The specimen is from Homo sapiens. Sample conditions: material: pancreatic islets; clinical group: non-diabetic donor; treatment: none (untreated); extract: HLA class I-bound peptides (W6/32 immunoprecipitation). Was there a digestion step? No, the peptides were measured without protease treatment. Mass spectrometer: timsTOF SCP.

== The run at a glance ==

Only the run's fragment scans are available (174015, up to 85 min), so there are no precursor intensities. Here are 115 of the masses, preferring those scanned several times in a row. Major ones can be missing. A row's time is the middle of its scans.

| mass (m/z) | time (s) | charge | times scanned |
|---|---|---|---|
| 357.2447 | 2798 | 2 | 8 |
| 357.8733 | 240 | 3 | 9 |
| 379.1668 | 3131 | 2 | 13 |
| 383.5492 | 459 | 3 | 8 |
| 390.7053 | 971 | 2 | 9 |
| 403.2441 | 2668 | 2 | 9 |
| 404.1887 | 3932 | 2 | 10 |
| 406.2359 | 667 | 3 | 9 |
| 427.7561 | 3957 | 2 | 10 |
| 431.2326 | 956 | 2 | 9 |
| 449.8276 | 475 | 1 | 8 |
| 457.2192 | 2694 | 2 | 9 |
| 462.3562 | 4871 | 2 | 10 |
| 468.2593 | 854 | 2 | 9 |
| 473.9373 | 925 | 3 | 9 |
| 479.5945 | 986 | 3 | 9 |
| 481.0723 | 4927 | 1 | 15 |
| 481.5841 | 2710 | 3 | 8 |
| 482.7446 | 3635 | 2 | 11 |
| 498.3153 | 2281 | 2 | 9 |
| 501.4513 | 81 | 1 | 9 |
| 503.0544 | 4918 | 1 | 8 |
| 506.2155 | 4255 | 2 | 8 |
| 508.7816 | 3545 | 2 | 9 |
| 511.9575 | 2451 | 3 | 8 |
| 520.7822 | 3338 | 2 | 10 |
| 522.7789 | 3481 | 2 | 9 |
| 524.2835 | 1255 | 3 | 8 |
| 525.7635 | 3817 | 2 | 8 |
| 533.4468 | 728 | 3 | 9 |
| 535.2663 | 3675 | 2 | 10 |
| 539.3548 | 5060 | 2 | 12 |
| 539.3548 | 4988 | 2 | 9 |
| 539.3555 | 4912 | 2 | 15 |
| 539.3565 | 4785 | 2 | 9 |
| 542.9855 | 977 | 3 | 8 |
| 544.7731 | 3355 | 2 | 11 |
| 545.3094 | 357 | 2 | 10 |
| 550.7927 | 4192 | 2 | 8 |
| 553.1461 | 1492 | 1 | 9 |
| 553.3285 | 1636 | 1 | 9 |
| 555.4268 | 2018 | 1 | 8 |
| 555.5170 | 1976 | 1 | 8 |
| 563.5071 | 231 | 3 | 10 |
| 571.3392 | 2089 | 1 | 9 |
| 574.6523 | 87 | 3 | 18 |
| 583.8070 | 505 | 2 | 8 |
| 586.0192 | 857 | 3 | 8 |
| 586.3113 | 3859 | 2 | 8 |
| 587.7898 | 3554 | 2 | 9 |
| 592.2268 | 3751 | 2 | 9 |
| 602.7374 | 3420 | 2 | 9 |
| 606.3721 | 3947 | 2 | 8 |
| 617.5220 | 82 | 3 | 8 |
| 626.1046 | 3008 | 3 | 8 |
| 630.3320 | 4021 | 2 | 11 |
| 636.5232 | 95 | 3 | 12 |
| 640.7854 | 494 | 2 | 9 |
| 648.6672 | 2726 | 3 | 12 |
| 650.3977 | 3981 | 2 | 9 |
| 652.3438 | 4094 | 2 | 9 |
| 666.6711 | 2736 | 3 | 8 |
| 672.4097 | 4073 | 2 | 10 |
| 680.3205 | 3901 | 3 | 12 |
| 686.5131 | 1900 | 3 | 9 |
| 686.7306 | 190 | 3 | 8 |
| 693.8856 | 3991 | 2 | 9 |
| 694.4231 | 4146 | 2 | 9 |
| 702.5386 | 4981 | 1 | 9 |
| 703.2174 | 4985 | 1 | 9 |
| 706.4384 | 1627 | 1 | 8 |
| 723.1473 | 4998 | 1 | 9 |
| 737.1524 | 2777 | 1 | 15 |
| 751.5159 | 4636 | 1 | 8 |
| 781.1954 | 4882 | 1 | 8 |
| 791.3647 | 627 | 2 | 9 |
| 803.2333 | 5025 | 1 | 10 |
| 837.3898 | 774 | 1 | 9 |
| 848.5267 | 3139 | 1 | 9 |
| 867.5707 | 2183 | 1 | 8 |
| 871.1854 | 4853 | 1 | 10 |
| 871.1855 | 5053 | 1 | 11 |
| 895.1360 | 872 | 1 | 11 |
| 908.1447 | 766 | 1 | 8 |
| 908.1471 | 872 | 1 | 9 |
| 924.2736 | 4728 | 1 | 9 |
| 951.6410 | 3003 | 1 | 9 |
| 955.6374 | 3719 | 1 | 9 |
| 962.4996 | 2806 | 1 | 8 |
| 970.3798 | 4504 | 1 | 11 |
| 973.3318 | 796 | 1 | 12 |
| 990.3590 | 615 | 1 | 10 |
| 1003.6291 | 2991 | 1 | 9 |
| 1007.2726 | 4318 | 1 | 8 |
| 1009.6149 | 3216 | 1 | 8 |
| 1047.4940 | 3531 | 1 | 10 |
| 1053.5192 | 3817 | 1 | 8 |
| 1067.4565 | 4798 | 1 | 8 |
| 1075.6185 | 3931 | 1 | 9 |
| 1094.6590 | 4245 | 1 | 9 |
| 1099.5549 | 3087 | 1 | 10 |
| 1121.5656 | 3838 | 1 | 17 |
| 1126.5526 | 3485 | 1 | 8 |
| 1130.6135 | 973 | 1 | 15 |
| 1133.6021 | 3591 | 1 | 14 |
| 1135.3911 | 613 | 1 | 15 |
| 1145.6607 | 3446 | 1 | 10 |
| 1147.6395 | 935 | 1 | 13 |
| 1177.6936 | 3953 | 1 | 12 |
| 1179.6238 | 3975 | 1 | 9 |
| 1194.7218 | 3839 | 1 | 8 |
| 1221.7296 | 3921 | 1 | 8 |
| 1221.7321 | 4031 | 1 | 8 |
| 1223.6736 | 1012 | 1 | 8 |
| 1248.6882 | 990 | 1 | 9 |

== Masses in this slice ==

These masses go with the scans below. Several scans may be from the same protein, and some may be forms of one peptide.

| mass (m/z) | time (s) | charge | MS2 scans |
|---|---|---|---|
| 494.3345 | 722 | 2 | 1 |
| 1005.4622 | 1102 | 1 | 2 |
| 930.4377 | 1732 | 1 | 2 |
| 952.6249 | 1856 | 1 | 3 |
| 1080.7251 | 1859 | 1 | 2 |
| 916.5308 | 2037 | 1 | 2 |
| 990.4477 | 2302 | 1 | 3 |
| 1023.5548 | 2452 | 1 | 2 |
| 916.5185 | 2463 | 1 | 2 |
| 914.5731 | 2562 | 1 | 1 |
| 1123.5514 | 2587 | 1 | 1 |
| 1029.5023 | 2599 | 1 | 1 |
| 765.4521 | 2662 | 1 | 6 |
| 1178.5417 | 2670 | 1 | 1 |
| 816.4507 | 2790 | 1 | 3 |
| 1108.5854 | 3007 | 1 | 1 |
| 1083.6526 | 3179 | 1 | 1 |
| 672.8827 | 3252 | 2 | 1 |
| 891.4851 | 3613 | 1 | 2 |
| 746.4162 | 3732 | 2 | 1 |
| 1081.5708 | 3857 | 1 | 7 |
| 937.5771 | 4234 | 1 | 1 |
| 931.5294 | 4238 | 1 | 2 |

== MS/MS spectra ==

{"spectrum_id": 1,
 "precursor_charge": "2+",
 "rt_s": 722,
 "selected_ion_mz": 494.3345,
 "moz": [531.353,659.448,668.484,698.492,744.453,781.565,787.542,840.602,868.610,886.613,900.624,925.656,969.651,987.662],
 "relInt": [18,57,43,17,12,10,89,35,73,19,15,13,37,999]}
Explained peaks: y5 531.353, y6 659.448, b6 698.492, y7 787.542, a8 840.602, b8 868.610, y8 900.624, parent 987.662
Best match: SLKKKLGLT
Reliability: 99%

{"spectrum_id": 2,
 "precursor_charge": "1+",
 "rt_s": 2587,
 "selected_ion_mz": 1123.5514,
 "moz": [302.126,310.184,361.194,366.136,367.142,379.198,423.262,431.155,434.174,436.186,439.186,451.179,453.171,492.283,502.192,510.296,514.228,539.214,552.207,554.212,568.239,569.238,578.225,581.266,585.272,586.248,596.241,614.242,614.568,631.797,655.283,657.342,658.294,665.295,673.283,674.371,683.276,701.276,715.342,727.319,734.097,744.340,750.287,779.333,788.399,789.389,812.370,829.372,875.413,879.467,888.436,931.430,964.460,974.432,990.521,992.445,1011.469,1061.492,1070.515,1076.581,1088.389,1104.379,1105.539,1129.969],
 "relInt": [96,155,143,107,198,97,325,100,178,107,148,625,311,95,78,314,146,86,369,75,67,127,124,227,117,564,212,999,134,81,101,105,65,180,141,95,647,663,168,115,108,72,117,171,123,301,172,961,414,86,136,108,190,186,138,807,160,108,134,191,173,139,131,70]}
Explained peaks: internal YSK 379.198, y3 423.262, b4 451.179, y4-H2O 492.283, y4 510.296, a5 586.248, b5-H2O 596.241, b5 614.242, a6 673.283, b6-H2O 683.276, b6 701.276, y6 788.399, b7-NH3 812.370, b7 829.372, y7 875.413, b8-H2O 974.432, b8 992.445, parent-H2O 1105.539
Best match: FTSDYSKYL
Reliability: 99%

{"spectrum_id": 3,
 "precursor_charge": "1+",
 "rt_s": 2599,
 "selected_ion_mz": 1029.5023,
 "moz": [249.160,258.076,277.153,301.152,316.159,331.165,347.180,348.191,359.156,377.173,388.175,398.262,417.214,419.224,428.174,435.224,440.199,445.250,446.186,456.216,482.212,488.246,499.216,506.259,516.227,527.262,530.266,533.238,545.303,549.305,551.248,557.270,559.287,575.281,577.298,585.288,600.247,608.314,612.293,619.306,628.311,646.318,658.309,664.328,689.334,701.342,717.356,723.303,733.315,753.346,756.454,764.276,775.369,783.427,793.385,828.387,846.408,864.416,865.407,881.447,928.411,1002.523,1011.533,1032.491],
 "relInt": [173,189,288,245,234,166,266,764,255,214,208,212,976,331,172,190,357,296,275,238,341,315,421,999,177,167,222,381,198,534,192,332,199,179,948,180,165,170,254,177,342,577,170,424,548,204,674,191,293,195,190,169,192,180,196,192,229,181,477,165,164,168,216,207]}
Explained peaks: a2 249.160, b2 277.153, internal AASA 301.152, b3 348.191, internal ASAE 359.156, b4 419.224, b5-H2O 488.246, b5 506.259, a6 549.305, b6-H2O 559.287, b6 577.298, b7-H2O 646.318, b7 664.328, b8-H2O 717.356, y8 753.346, b9-H2O 846.408, b9 864.416
Best match: YLAASASAEF
Reliability: 99%

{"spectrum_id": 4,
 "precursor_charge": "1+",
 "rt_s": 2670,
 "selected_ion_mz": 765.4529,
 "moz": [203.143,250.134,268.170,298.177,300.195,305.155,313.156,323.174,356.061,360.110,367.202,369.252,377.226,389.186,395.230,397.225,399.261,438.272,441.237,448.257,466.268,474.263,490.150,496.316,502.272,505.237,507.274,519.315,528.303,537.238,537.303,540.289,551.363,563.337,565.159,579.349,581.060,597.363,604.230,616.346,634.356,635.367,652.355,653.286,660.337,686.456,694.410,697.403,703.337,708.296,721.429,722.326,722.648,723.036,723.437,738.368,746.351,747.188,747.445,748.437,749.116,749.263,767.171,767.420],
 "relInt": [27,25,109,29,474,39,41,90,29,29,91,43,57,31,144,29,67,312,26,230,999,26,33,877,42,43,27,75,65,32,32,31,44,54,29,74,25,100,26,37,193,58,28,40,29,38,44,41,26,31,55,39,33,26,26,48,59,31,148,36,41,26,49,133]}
Explained peaks: y2 203.143, internal VPA 268.170, internal TPV 298.177, y3 300.195, b4 367.202, internal PTPV 395.230, y4 399.261, a5 438.272, b5-H2O 448.257, b5 466.268, y5 496.316, b6 563.337, y6-H2O 579.349, y6 597.363, b7-H2O 616.346, b7 634.356, b7 13C 635.367, y7 694.410, parent-H2O 747.445, parent-NH3 748.437
Best match: APTPVPAL
Reliability: 99%

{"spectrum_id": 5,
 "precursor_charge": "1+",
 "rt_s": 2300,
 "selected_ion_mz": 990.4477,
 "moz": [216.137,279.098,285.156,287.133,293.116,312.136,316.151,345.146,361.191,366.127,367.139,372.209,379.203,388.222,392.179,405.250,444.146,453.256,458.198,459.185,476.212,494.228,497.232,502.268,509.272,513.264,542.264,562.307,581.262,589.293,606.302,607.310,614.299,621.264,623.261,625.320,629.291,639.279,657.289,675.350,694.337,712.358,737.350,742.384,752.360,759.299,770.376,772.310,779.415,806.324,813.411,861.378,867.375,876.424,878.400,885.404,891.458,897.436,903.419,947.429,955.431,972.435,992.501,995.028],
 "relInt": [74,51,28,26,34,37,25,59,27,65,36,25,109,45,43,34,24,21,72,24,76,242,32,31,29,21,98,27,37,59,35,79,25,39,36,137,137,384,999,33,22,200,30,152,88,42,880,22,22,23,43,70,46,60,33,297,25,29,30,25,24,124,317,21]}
Explained peaks: internal SK 216.137, b2 279.098, y3-H2O 316.151, internal YSK-H2O 361.191, b3 366.127, internal YSK 379.203, internal YLD 392.179, internal KYL 405.250, b4-H2O 476.212, b4 494.228, y4 497.232, internal YSKY 542.264, y5-H2O 607.310, y5 625.320, a5 629.291, b5-H2O 639.279, b5 657.289, y6-H2O 694.337, y6 712.358, a6 742.384, b6-H2O 752.360, b6 770.376, b7-H2O 867.375, b7 885.404, parent-H2O 972.435
Best match: DYSKYLDS
Reliability: 99%

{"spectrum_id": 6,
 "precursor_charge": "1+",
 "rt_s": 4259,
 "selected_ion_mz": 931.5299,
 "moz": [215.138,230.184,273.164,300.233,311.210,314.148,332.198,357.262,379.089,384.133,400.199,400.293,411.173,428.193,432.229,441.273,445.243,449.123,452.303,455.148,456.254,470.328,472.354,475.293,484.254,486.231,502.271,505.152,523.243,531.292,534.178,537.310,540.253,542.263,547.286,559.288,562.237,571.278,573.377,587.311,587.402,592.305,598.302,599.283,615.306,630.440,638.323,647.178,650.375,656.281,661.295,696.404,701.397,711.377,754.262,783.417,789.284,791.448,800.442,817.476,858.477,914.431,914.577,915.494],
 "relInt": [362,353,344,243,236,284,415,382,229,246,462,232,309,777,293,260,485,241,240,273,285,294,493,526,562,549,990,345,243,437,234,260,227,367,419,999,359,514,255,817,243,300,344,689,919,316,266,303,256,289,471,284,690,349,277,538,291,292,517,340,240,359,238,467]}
Explained peaks: b4-H2O 428.193, a5 531.292, b5-NH3 542.263, b5 559.288, b6-H2O 598.302, b6-NH3 599.283, b7-H2O 711.377, b8-NH3 783.417, b8 800.442, y8 817.476
Best match: NPSFLGIAL
Reliability: 90%

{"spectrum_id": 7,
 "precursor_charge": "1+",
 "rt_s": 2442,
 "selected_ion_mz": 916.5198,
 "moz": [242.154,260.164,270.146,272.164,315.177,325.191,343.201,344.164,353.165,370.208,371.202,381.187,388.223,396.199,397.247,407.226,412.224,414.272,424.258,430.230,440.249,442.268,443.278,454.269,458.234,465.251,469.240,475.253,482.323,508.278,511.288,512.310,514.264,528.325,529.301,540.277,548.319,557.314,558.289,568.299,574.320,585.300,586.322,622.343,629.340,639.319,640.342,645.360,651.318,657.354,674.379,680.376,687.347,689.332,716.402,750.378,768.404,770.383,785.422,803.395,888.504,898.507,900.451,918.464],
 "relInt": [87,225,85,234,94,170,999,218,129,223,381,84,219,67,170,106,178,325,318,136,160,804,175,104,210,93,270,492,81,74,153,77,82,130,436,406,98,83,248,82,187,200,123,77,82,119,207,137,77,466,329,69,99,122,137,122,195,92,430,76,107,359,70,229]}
Explained peaks: y2-H2O 242.154, y2 260.164, b3 272.164, b4-H2O 325.191, b4 343.201, internal SQQ 344.164, y3-H2O 370.208, y3 388.223, a5 414.272, b5-H2O 424.258, b5 442.268, b5 13C 443.278, y4-NH3 458.234, y4 475.253, b6-H2O 511.288, b6 529.301, y5 574.320, b7-NH3 640.342, y6 645.360, b7 657.354, y7 716.402, b8-NH3 768.404, b8 785.422, parent-H2O 898.507
Best match: SLAAVSQQL
Reliability: 99%

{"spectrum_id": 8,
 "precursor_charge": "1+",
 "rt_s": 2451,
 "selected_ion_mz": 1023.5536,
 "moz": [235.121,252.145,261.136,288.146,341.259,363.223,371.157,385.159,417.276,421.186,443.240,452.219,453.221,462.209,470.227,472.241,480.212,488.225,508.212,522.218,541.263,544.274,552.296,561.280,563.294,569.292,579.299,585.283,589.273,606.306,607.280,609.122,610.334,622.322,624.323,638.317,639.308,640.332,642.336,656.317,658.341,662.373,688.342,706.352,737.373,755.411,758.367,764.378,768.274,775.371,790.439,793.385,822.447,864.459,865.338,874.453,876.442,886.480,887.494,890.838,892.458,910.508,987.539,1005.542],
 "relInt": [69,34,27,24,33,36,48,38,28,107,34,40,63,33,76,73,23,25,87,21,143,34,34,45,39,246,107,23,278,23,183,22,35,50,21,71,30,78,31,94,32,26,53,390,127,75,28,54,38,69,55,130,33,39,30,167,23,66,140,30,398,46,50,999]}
Explained peaks: b2 235.121, internal PADS 371.157, y4 417.276, b4 421.186, internal PADSV 470.227, b5 508.212, internal PADSVV 569.292, b6-H2O 589.273, b6 607.280, b7-H2O 688.342, b7 706.352, b8-H2O 775.371, b8 793.385, a9 864.459, b9-H2O 874.453, y9 886.480, b9 892.458, parent-H2O 1005.542
Best match: HPADSVVSVL
Reliability: 99%

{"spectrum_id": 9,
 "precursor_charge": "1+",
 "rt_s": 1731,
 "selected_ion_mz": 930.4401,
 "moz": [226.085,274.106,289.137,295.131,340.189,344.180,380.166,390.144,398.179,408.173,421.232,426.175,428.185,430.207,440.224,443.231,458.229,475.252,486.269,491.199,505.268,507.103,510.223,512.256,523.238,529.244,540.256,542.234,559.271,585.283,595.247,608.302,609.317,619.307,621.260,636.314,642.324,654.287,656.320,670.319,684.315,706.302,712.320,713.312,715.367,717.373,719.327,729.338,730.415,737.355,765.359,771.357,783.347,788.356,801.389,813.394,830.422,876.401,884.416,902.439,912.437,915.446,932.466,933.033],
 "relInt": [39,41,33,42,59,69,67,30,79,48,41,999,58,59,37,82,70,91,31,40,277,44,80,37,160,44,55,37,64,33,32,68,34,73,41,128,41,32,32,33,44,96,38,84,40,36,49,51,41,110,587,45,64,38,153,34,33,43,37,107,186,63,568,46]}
Explained peaks: y2 295.131, internal PLE 340.189, a5 398.179, b5 426.175, y4 505.268, b7 636.314, y5 642.324, a8 737.355, b8 765.359, parent-H2O 912.437
Best match: SSGGHPLEF
Reliability: 99%

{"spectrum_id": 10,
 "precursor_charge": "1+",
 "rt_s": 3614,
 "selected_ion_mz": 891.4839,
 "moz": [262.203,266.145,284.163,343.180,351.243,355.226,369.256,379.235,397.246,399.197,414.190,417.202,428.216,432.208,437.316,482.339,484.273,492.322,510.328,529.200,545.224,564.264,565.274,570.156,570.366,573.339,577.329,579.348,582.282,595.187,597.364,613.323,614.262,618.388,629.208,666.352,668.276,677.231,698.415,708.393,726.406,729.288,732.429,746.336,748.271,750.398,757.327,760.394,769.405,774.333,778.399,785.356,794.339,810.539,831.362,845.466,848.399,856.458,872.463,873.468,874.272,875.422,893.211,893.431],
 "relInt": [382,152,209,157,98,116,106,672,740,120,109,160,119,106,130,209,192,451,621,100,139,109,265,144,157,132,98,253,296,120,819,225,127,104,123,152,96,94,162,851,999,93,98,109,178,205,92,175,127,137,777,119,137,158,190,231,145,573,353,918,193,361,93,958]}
Explained peaks: internal PVS 284.163, a4 369.256, b4-H2O 379.235, b4 397.246, internal SLSE 417.202, a5 482.339, internal PVSLS 484.273, b5-H2O 492.322, b5 510.328, y5-H2O 564.264, b6-H2O 579.348, y5 582.282, b6 597.364, internal PVSLSE 613.323, a7 698.415, b7-H2O 708.393, b7 726.406, y7-H2O 760.394, y7 778.399, parent-H2O 873.468
Best match: LPVSLSEF
Reliability: 99%

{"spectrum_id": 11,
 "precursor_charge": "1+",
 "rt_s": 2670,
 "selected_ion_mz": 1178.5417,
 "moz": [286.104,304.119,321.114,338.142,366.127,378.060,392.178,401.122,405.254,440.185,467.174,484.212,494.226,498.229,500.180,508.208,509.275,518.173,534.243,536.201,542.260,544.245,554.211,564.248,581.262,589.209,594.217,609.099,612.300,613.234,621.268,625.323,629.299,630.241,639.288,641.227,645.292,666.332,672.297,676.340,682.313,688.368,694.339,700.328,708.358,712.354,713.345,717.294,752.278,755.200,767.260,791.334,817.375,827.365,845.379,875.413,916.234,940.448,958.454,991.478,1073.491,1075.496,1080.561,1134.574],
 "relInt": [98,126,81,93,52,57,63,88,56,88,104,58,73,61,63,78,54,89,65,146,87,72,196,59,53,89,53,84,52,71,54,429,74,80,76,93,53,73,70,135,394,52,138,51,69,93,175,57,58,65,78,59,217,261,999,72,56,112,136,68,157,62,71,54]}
Relative to scan 5, the neutral mass is about 188.09 Da heavier. Recurring here: scan 5's y5 and y6. Moved by the same mass: scan 5's b3 to 554.211 (b5 here), b4 to 682.313 (b6 here), b5 to 845.379 (b7 here), b6 to 958.454 (b8 here), b7 to 1073.491 (b9 here).
Explained peaks: b3 304.119, internal SDY 366.127, internal YLD 392.178, internal KYL 405.254, b4 467.174, internal DYSK 494.226, b5-H2O 536.201, internal YSKY 542.260, b5 554.211, y5 625.323, b6 682.313, y6-H2O 694.339, y6 712.354, a7 817.375, b7-H2O 827.365, b7 845.379, y7 875.413, b8-H2O 940.448, b8 958.454, b9 1073.491
Best match: TSDYSKYLDS
Reliability: 99%

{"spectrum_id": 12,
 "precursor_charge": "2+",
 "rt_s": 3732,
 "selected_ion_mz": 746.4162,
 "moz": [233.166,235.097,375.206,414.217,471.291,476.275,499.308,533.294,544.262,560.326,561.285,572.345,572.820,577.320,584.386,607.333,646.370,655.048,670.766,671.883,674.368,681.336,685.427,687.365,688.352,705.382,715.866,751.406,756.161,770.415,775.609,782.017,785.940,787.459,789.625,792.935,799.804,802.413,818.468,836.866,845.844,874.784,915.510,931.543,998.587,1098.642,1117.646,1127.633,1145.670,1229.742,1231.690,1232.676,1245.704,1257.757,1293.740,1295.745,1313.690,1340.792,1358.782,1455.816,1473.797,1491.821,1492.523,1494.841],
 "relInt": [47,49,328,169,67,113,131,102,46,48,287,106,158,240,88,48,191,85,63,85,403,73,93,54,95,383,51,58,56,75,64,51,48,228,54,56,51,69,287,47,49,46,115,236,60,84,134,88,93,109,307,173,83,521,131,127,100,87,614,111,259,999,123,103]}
Explained peaks: a2 233.166, y2 235.097, b3 375.206, internal INW 414.217, internal IQTK 471.291, y4 476.275, a4 533.294, b4-NH3 544.262, b4 561.285, b9^2 572.820, y5 577.320, y10-H2O^2 607.333, a5 646.370, b5 674.368, y6-H2O 687.365, y6-NH3 688.352, y6 705.382, b6-NH3 770.415, b6 787.459, y7 818.468, b7 915.510, y8 931.543, y9 1117.646, b9-NH3 1127.633, a10 1229.742, y10 1231.690, y10 13C 1232.676, b10 1257.757, b11-H2O 1340.792, b11 1358.782, parent 1491.821
Best match: FINWLIQTKITD
Reliability: 99%

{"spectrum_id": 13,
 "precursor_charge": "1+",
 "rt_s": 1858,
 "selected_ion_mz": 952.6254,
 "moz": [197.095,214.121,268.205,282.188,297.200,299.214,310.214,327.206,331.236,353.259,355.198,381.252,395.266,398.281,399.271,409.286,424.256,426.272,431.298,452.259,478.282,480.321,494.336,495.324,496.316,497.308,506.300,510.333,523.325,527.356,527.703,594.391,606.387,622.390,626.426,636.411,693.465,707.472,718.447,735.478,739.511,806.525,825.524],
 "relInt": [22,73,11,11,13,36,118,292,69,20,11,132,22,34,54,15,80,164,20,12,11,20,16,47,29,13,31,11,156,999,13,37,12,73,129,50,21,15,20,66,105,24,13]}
Explained peaks: b2 214.121, a3 299.214, internal IVP 310.214, b3 327.206, y3 331.236, internal PVIA 381.252, a4 398.281, internal IVPV 409.286, internal NIVP 424.256, b4 426.272, a5 495.324, b5-NH3 506.300, y5-NH3 510.333, b5 523.325, y5 527.356, a6 594.391, b6 622.390, y6 626.426, b7-NH3 718.447, b7 735.478, y7 739.511, b8 806.525
Best match: VNIVPVIAK
Reliability: 99%

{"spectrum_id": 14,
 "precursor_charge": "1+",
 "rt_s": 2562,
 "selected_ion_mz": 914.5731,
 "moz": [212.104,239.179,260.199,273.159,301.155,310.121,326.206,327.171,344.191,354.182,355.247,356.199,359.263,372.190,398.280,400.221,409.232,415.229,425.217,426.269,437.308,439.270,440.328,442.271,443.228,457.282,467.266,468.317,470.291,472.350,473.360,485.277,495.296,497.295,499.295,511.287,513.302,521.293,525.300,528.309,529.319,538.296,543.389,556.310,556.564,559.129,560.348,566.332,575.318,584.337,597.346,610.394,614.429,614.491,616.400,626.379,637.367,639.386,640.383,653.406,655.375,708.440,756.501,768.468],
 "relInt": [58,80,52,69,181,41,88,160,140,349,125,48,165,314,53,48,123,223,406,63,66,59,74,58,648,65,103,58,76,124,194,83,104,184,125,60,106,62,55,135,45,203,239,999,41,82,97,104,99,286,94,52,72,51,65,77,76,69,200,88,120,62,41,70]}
Explained peaks: y2 260.199, a4 273.159, b4 301.155, a5 344.191, b5-H2O 354.182, y3 359.263, b5 372.190, a6 415.229, b6-H2O 425.217, b6 443.228, y4 472.350, a7 528.309, a7 13C 529.319, b7-H2O 538.296, y5 543.389, b7 556.310, y6 614.429, b8-H2O 637.367, b8 655.375, y8 756.501, b9 768.468
Best match: ASAAAALVLK
Reliability: 99%

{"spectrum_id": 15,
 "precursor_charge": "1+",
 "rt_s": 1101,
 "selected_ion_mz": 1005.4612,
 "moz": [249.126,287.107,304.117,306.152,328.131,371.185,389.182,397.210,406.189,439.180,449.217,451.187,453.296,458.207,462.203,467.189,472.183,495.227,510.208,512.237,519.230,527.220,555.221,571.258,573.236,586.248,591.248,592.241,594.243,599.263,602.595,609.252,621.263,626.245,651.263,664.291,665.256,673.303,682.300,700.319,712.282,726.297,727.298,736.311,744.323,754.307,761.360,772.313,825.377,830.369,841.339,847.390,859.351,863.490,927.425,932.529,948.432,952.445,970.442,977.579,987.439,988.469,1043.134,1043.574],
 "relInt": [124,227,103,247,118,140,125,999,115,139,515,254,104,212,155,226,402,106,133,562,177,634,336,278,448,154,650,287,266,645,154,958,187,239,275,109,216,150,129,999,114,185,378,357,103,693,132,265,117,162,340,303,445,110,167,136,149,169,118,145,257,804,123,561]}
Explained peaks: internal TF 249.126, internal TSD 304.117, b3 306.152, b4-H2O 389.182, y3 397.210, internal FTSD 451.187, y4 512.237, b6-H2O 591.248, b6-H2O 13C 592.241, y5 599.263, b6 609.252, y6-H2O 682.300, y6 700.319, a7 744.323, b7-H2O 754.307, b7 772.313, y7-NH3 830.369, b8-H2O 841.339, y7 847.390, b8 859.351, y8 948.432, parent-H2O 987.439
Best match: GTFTSDYSK
Reliability: 99%

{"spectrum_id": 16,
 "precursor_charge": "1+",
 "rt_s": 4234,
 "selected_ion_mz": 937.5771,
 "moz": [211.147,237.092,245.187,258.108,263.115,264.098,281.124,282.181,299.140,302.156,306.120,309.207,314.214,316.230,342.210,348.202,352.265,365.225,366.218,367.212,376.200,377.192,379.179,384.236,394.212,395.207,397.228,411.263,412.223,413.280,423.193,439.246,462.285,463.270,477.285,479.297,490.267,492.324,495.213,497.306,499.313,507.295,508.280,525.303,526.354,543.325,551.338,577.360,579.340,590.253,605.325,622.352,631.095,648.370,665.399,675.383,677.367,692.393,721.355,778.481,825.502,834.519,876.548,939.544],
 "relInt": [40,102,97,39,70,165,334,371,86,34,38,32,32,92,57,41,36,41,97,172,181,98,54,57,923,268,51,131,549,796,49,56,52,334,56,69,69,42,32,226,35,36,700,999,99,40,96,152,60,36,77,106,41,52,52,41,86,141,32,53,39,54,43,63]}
Explained peaks: internal LP 211.147, y2 245.187, internal LPA 282.181, b3 299.140, internal SLL 314.214, y3 316.230, b4-H2O 394.212, b4-NH3 395.207, internal PSLL 411.263, b4 412.223, y4 413.280, a5 497.306, b5-H2O 507.295, b5-NH3 508.280, b5 525.303, y5 526.354, b6-NH3 605.325, b6 622.352, b7-H2O 675.383
Best match: NPSLLPALL
Reliability: 99%

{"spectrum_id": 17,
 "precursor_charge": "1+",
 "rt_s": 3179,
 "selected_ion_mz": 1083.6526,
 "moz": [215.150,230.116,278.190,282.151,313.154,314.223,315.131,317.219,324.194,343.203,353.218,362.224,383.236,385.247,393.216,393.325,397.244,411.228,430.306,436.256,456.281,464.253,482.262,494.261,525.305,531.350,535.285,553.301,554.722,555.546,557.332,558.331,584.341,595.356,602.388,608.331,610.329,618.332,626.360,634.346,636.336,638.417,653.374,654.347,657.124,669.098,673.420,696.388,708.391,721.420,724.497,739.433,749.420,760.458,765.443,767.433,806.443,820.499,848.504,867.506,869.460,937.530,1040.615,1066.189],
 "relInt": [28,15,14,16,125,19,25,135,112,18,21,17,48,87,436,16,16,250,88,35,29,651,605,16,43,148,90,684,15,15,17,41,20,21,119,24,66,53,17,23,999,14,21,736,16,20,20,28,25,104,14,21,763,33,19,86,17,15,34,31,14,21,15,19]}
Explained peaks: internal SAA 230.116, y3 317.219, b3 324.194, internal LSAA 343.203, a4 383.236, internal ATIV 385.247, b4 411.228, y4 430.306, b5-H2O 464.253, b5 482.262, a6 525.305, y5 531.350, b6-H2O 535.285, b6 553.301, y6 602.388, a7 626.360, b7-H2O 636.336, b7 654.347, y7 673.420, a8 739.433, b8-H2O 749.420, y8 760.458, b8 767.433, b10 937.530
Best match: [Gln->pyro-Glu]-QVLSAATIVAK
Reliability: 99%

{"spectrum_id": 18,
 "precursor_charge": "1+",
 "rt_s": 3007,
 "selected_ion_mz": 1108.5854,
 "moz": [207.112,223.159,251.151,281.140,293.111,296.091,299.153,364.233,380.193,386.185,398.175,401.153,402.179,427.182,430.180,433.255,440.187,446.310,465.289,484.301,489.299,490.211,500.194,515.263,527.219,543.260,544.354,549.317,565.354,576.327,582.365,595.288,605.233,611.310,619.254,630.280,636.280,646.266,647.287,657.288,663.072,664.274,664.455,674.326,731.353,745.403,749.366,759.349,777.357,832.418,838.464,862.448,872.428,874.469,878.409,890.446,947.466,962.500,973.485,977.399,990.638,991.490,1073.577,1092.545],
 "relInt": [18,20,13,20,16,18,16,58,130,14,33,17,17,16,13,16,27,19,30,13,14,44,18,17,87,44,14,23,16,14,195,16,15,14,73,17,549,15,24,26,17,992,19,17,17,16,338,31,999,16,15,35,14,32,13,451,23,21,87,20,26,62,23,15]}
Explained peaks: a2 207.112, internal HI-CO 223.159, internal HI 251.151, internal YE 293.111, internal HII 364.233, internal EHI 380.193, b3 398.175, internal YEH 430.180, internal FYE 440.187, internal HIIT 465.289, b4 527.219, internal YEHI 543.260, y5 582.365, a5 636.280, b5-H2O 646.266, b5 664.274, a6 749.366, b6-H2O 759.349, b6 777.357, a7 862.448, b7-H2O 872.428, y7 874.469, b7 890.446, b8-H2O 973.485, b8 991.490
Best match: SFYEHIITV
Reliability: 99%

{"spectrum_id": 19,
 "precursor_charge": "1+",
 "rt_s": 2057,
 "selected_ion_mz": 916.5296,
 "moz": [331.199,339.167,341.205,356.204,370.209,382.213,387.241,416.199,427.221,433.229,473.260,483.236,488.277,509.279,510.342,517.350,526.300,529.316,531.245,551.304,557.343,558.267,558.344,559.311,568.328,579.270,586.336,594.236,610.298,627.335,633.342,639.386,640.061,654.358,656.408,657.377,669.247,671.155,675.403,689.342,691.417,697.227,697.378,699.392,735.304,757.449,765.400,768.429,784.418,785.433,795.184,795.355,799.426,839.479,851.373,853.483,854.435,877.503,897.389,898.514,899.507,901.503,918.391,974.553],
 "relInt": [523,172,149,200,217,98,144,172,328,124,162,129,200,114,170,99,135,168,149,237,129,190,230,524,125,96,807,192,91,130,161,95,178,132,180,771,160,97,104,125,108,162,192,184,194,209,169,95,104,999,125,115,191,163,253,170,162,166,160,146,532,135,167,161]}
Explained peaks: y3 331.199, internal GIAQ 370.209, b5 473.260, y6 558.344, b6-H2O 568.328, b6 586.336, b7-H2O 639.386, b7 657.377, a8 757.449, b8-NH3 768.429, b8 785.433, parent-H2O 898.514, parent-NH3 899.507
Best match: KMVGGIAQI
Reliability: 95%

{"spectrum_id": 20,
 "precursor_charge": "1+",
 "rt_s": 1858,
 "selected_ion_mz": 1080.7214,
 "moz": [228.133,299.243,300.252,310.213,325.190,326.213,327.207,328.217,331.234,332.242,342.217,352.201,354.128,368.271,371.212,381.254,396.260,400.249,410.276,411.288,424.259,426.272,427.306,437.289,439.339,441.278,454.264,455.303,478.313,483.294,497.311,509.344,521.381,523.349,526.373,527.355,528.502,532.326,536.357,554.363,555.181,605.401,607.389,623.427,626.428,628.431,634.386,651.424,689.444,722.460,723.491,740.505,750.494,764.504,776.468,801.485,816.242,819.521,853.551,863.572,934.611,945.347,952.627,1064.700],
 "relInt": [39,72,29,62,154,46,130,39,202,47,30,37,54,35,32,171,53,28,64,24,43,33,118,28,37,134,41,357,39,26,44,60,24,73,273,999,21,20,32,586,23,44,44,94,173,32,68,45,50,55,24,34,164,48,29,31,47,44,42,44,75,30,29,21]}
Against scan 13, this peptide measures about 128.10 Da heavier. Shared peaks include that scan's y3, y5 and y6. Moved by the same mass: scan 13's b2 to 342.217 (b3 here), b3 to 455.303 (b4 here), b4 to 554.363 (b5 here), b5 to 651.424 (b6 here), b6 to 750.494 (b7 here).
Explained peaks: internal NI 228.133, internal IVP 310.213, internal VNI 327.207, y3 331.234, y3 13C 332.242, b3 342.217, internal PVIA 381.254, internal NIVP 424.259, internal VNIV 426.272, a4 427.306, b4 455.303, a5 526.373, y5 527.355, b5-H2O 536.357, b5 554.363, a6 623.427, y6 626.428, b6-NH3 634.386, b6 651.424, b7 750.494, y8 853.551, b8 863.572, b9 934.611, y9 952.627
Best match: KVNIVPVIAK
Reliability: 99%

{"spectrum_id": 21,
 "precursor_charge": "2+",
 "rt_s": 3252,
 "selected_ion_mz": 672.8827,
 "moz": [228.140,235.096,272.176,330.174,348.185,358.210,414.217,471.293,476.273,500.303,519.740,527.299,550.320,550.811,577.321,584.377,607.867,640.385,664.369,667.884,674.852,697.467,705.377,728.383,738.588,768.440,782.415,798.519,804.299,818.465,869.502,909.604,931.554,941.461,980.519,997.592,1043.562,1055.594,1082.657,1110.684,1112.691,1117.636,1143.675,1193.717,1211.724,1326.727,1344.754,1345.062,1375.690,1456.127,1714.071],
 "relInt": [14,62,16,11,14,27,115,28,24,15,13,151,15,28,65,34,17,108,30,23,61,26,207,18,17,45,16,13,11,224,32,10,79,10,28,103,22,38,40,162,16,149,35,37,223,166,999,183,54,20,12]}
Against scan 12, the neutral mass is about 147.07 Da lighter. Shared peaks include that scan's y2, y4, y5, y6, y7, y8 and y9. Shifted by that mass: that scan's b3 to 228.140 (b2 here), b4 to 414.217 (b3 here), b5 to 527.299 (b4 here), b6 to 640.385 (b5 here), b7 to 768.440 (b6 here).
Explained peaks: b2 228.140, y2 235.096, y3-H2O 330.174, y3 348.185, internal QTK 358.210, b3 414.217, internal IQTK 471.293, y4 476.273, b4 527.299, y9-H2O^2 550.320, y9-NH3^2 550.811, y5 577.321, b5 640.385, parent-NH3^2 664.369, y6 705.377, b6 768.440, y7 818.465, b7 869.502, y8 931.554, b8 997.592, b9 1110.684, y9 1117.636, b10-H2O 1193.717, b10 1211.724, parent 1344.754
Best match: INWLIQTKITD
Reliability: 99%

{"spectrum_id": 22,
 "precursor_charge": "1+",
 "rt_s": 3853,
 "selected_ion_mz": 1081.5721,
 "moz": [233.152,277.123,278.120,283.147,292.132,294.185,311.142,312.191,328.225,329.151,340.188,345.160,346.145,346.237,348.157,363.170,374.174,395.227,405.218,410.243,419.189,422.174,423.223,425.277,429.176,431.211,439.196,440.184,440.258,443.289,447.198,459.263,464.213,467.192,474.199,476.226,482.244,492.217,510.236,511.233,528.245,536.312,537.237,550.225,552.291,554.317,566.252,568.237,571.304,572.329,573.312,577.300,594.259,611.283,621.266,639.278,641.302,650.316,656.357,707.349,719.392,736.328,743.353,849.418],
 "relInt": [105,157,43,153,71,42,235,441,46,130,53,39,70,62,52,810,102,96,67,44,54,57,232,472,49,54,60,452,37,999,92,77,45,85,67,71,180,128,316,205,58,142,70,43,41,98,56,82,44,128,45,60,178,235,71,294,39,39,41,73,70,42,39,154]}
Explained peaks: y2 233.152, internal FE 277.123, internal YF-CO 283.147, internal QY 292.132, internal PLT-H2O 294.185, internal YF 311.142, internal PLT 312.191, y3-H2O 328.225, internal EPL 340.188, y3 346.237, b3 363.170, internal FEP 374.174, internal YFE-H2O 422.174, y4-H2O 425.277, internal QYF 439.196, internal YFE 440.184, y4 443.289, a4 482.244, b4-H2O 492.217, b4 510.236, b4 13C 511.233, internal YFEP 537.237, y5-H2O 554.317, internal QYFE 568.237, y5 572.329, a5 611.283, b5-H2O 621.266, b5 639.278, y6 719.392, b6 736.328, b7 849.418
Best match: AQYFEPLTL
Reliability: 99%

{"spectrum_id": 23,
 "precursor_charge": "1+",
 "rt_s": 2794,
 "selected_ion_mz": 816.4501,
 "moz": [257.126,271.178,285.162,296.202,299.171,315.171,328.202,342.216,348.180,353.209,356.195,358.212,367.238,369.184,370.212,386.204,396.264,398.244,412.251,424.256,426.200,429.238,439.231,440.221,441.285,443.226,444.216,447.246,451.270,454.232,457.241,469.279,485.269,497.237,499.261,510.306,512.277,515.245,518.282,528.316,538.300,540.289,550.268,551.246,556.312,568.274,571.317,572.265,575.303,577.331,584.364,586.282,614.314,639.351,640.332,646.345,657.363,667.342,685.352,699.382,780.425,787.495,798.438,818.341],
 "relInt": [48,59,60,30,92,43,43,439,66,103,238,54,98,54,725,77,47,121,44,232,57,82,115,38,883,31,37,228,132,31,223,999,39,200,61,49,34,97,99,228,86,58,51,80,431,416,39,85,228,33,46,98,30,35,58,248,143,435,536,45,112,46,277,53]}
Explained peaks: a4 271.178, b4 299.171, internal GAVS 315.171, a5 342.216, y3 348.180, b5 370.212, y4-H2O 429.238, a6 441.285, y4 447.246, b6-H2O 451.270, b6 469.279, y5 518.282, a7 528.316, b7-H2O 538.300, b7 556.312, y6 575.303, y7 646.345, a8 657.363, b8-H2O 667.342, b8 685.352, parent-H2O 798.438
Best match: GLAGAVSEL
Reliability: 99%

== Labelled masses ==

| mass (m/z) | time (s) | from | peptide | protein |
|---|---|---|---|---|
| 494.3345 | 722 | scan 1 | SLKKKLGLT | SLC25A3 |
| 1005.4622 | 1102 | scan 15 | GTFTSDYSK | GCG |
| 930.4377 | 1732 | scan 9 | SSGGHPLEF | RAD23B |
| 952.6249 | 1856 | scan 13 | VNIVPVIAK | SEPTIN2 (or a close relative) |
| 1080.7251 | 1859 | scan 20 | KVNIVPVIAK | SEPTIN2 |
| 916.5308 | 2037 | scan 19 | KMVGGIAQI | TLN1 |
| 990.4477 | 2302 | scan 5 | DYSKYLDS | GCG |
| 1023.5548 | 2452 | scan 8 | HPADSVVSVL | SLC25A3 |
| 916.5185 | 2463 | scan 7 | SLAAVSQQL | TLN1 |
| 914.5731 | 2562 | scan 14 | ASAAAALVLK | TLN1 |
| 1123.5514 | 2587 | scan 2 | FTSDYSKYL | GCG |
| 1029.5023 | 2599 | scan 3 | YLAASASAEF | SLC25A3 |
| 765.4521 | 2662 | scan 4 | APTPVPAL | RAD23B |
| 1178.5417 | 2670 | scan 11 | TSDYSKYLDS | GCG |
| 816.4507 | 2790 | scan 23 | GLAGAVSEL | TLN1 |
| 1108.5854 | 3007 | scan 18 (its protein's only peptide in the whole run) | SFYEHIITV | DCAF12 (rests on one peptide) |
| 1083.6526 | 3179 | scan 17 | [Gln->pyro-Glu]-QVLSAATIVAK | TLN1 (or a close relative) |
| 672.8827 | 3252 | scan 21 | INWLIQTKITD | GCG |
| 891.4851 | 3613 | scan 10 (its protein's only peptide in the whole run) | LPVSLSEF | NPRL3 (rests on one peptide) |
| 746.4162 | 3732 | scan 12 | FINWLIQTKITD | GCG |
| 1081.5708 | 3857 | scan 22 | AQYFEPLTL | TLN1 |
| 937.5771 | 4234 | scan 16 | NPSLLPALL | RAD23B |
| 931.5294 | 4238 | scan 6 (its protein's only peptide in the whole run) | NPSFLGIAL | PLPP6 (rests on one peptide) |

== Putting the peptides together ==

- Scans 1, 3 and 8: 3 peptides of Solute carrier family 25 member 3 (SLC25A3, Q00325). These scans cover residues 165-174, 282-291 and 353-361 of its 362 residues.
- Scans 2, 5, 11, 12, 15 and 21: 6 peptides of Pro-glucagon (GCG, P01275). These scans cover residues 56-68 and 167-178 of its 180 residues.
- Scans 4, 9 and 16: 3 peptides of UV excision repair protein RAD23 homolog B (RAD23B, P54727). These scans cover residues 110-117, 270-278 and 295-303 of its 409 residues.
- Scans 7, 14, 17, 19, 22 and 23: 6 peptides of Talin-1 (TLN1, Q9Y490). These scans cover residues 614-622, 676-685, 1490-1500, 1679-1687, 1735-1743 and 2493-2501 of its 2541 residues. 1 of the peptides could also come from a close relative.
- Scans 13 and 20: 2 peptides of Septin-2 (SEPTIN2, Q15019). These scans cover residues 174-183 of its 361 residues. 1 of the peptides could also come from a close relative.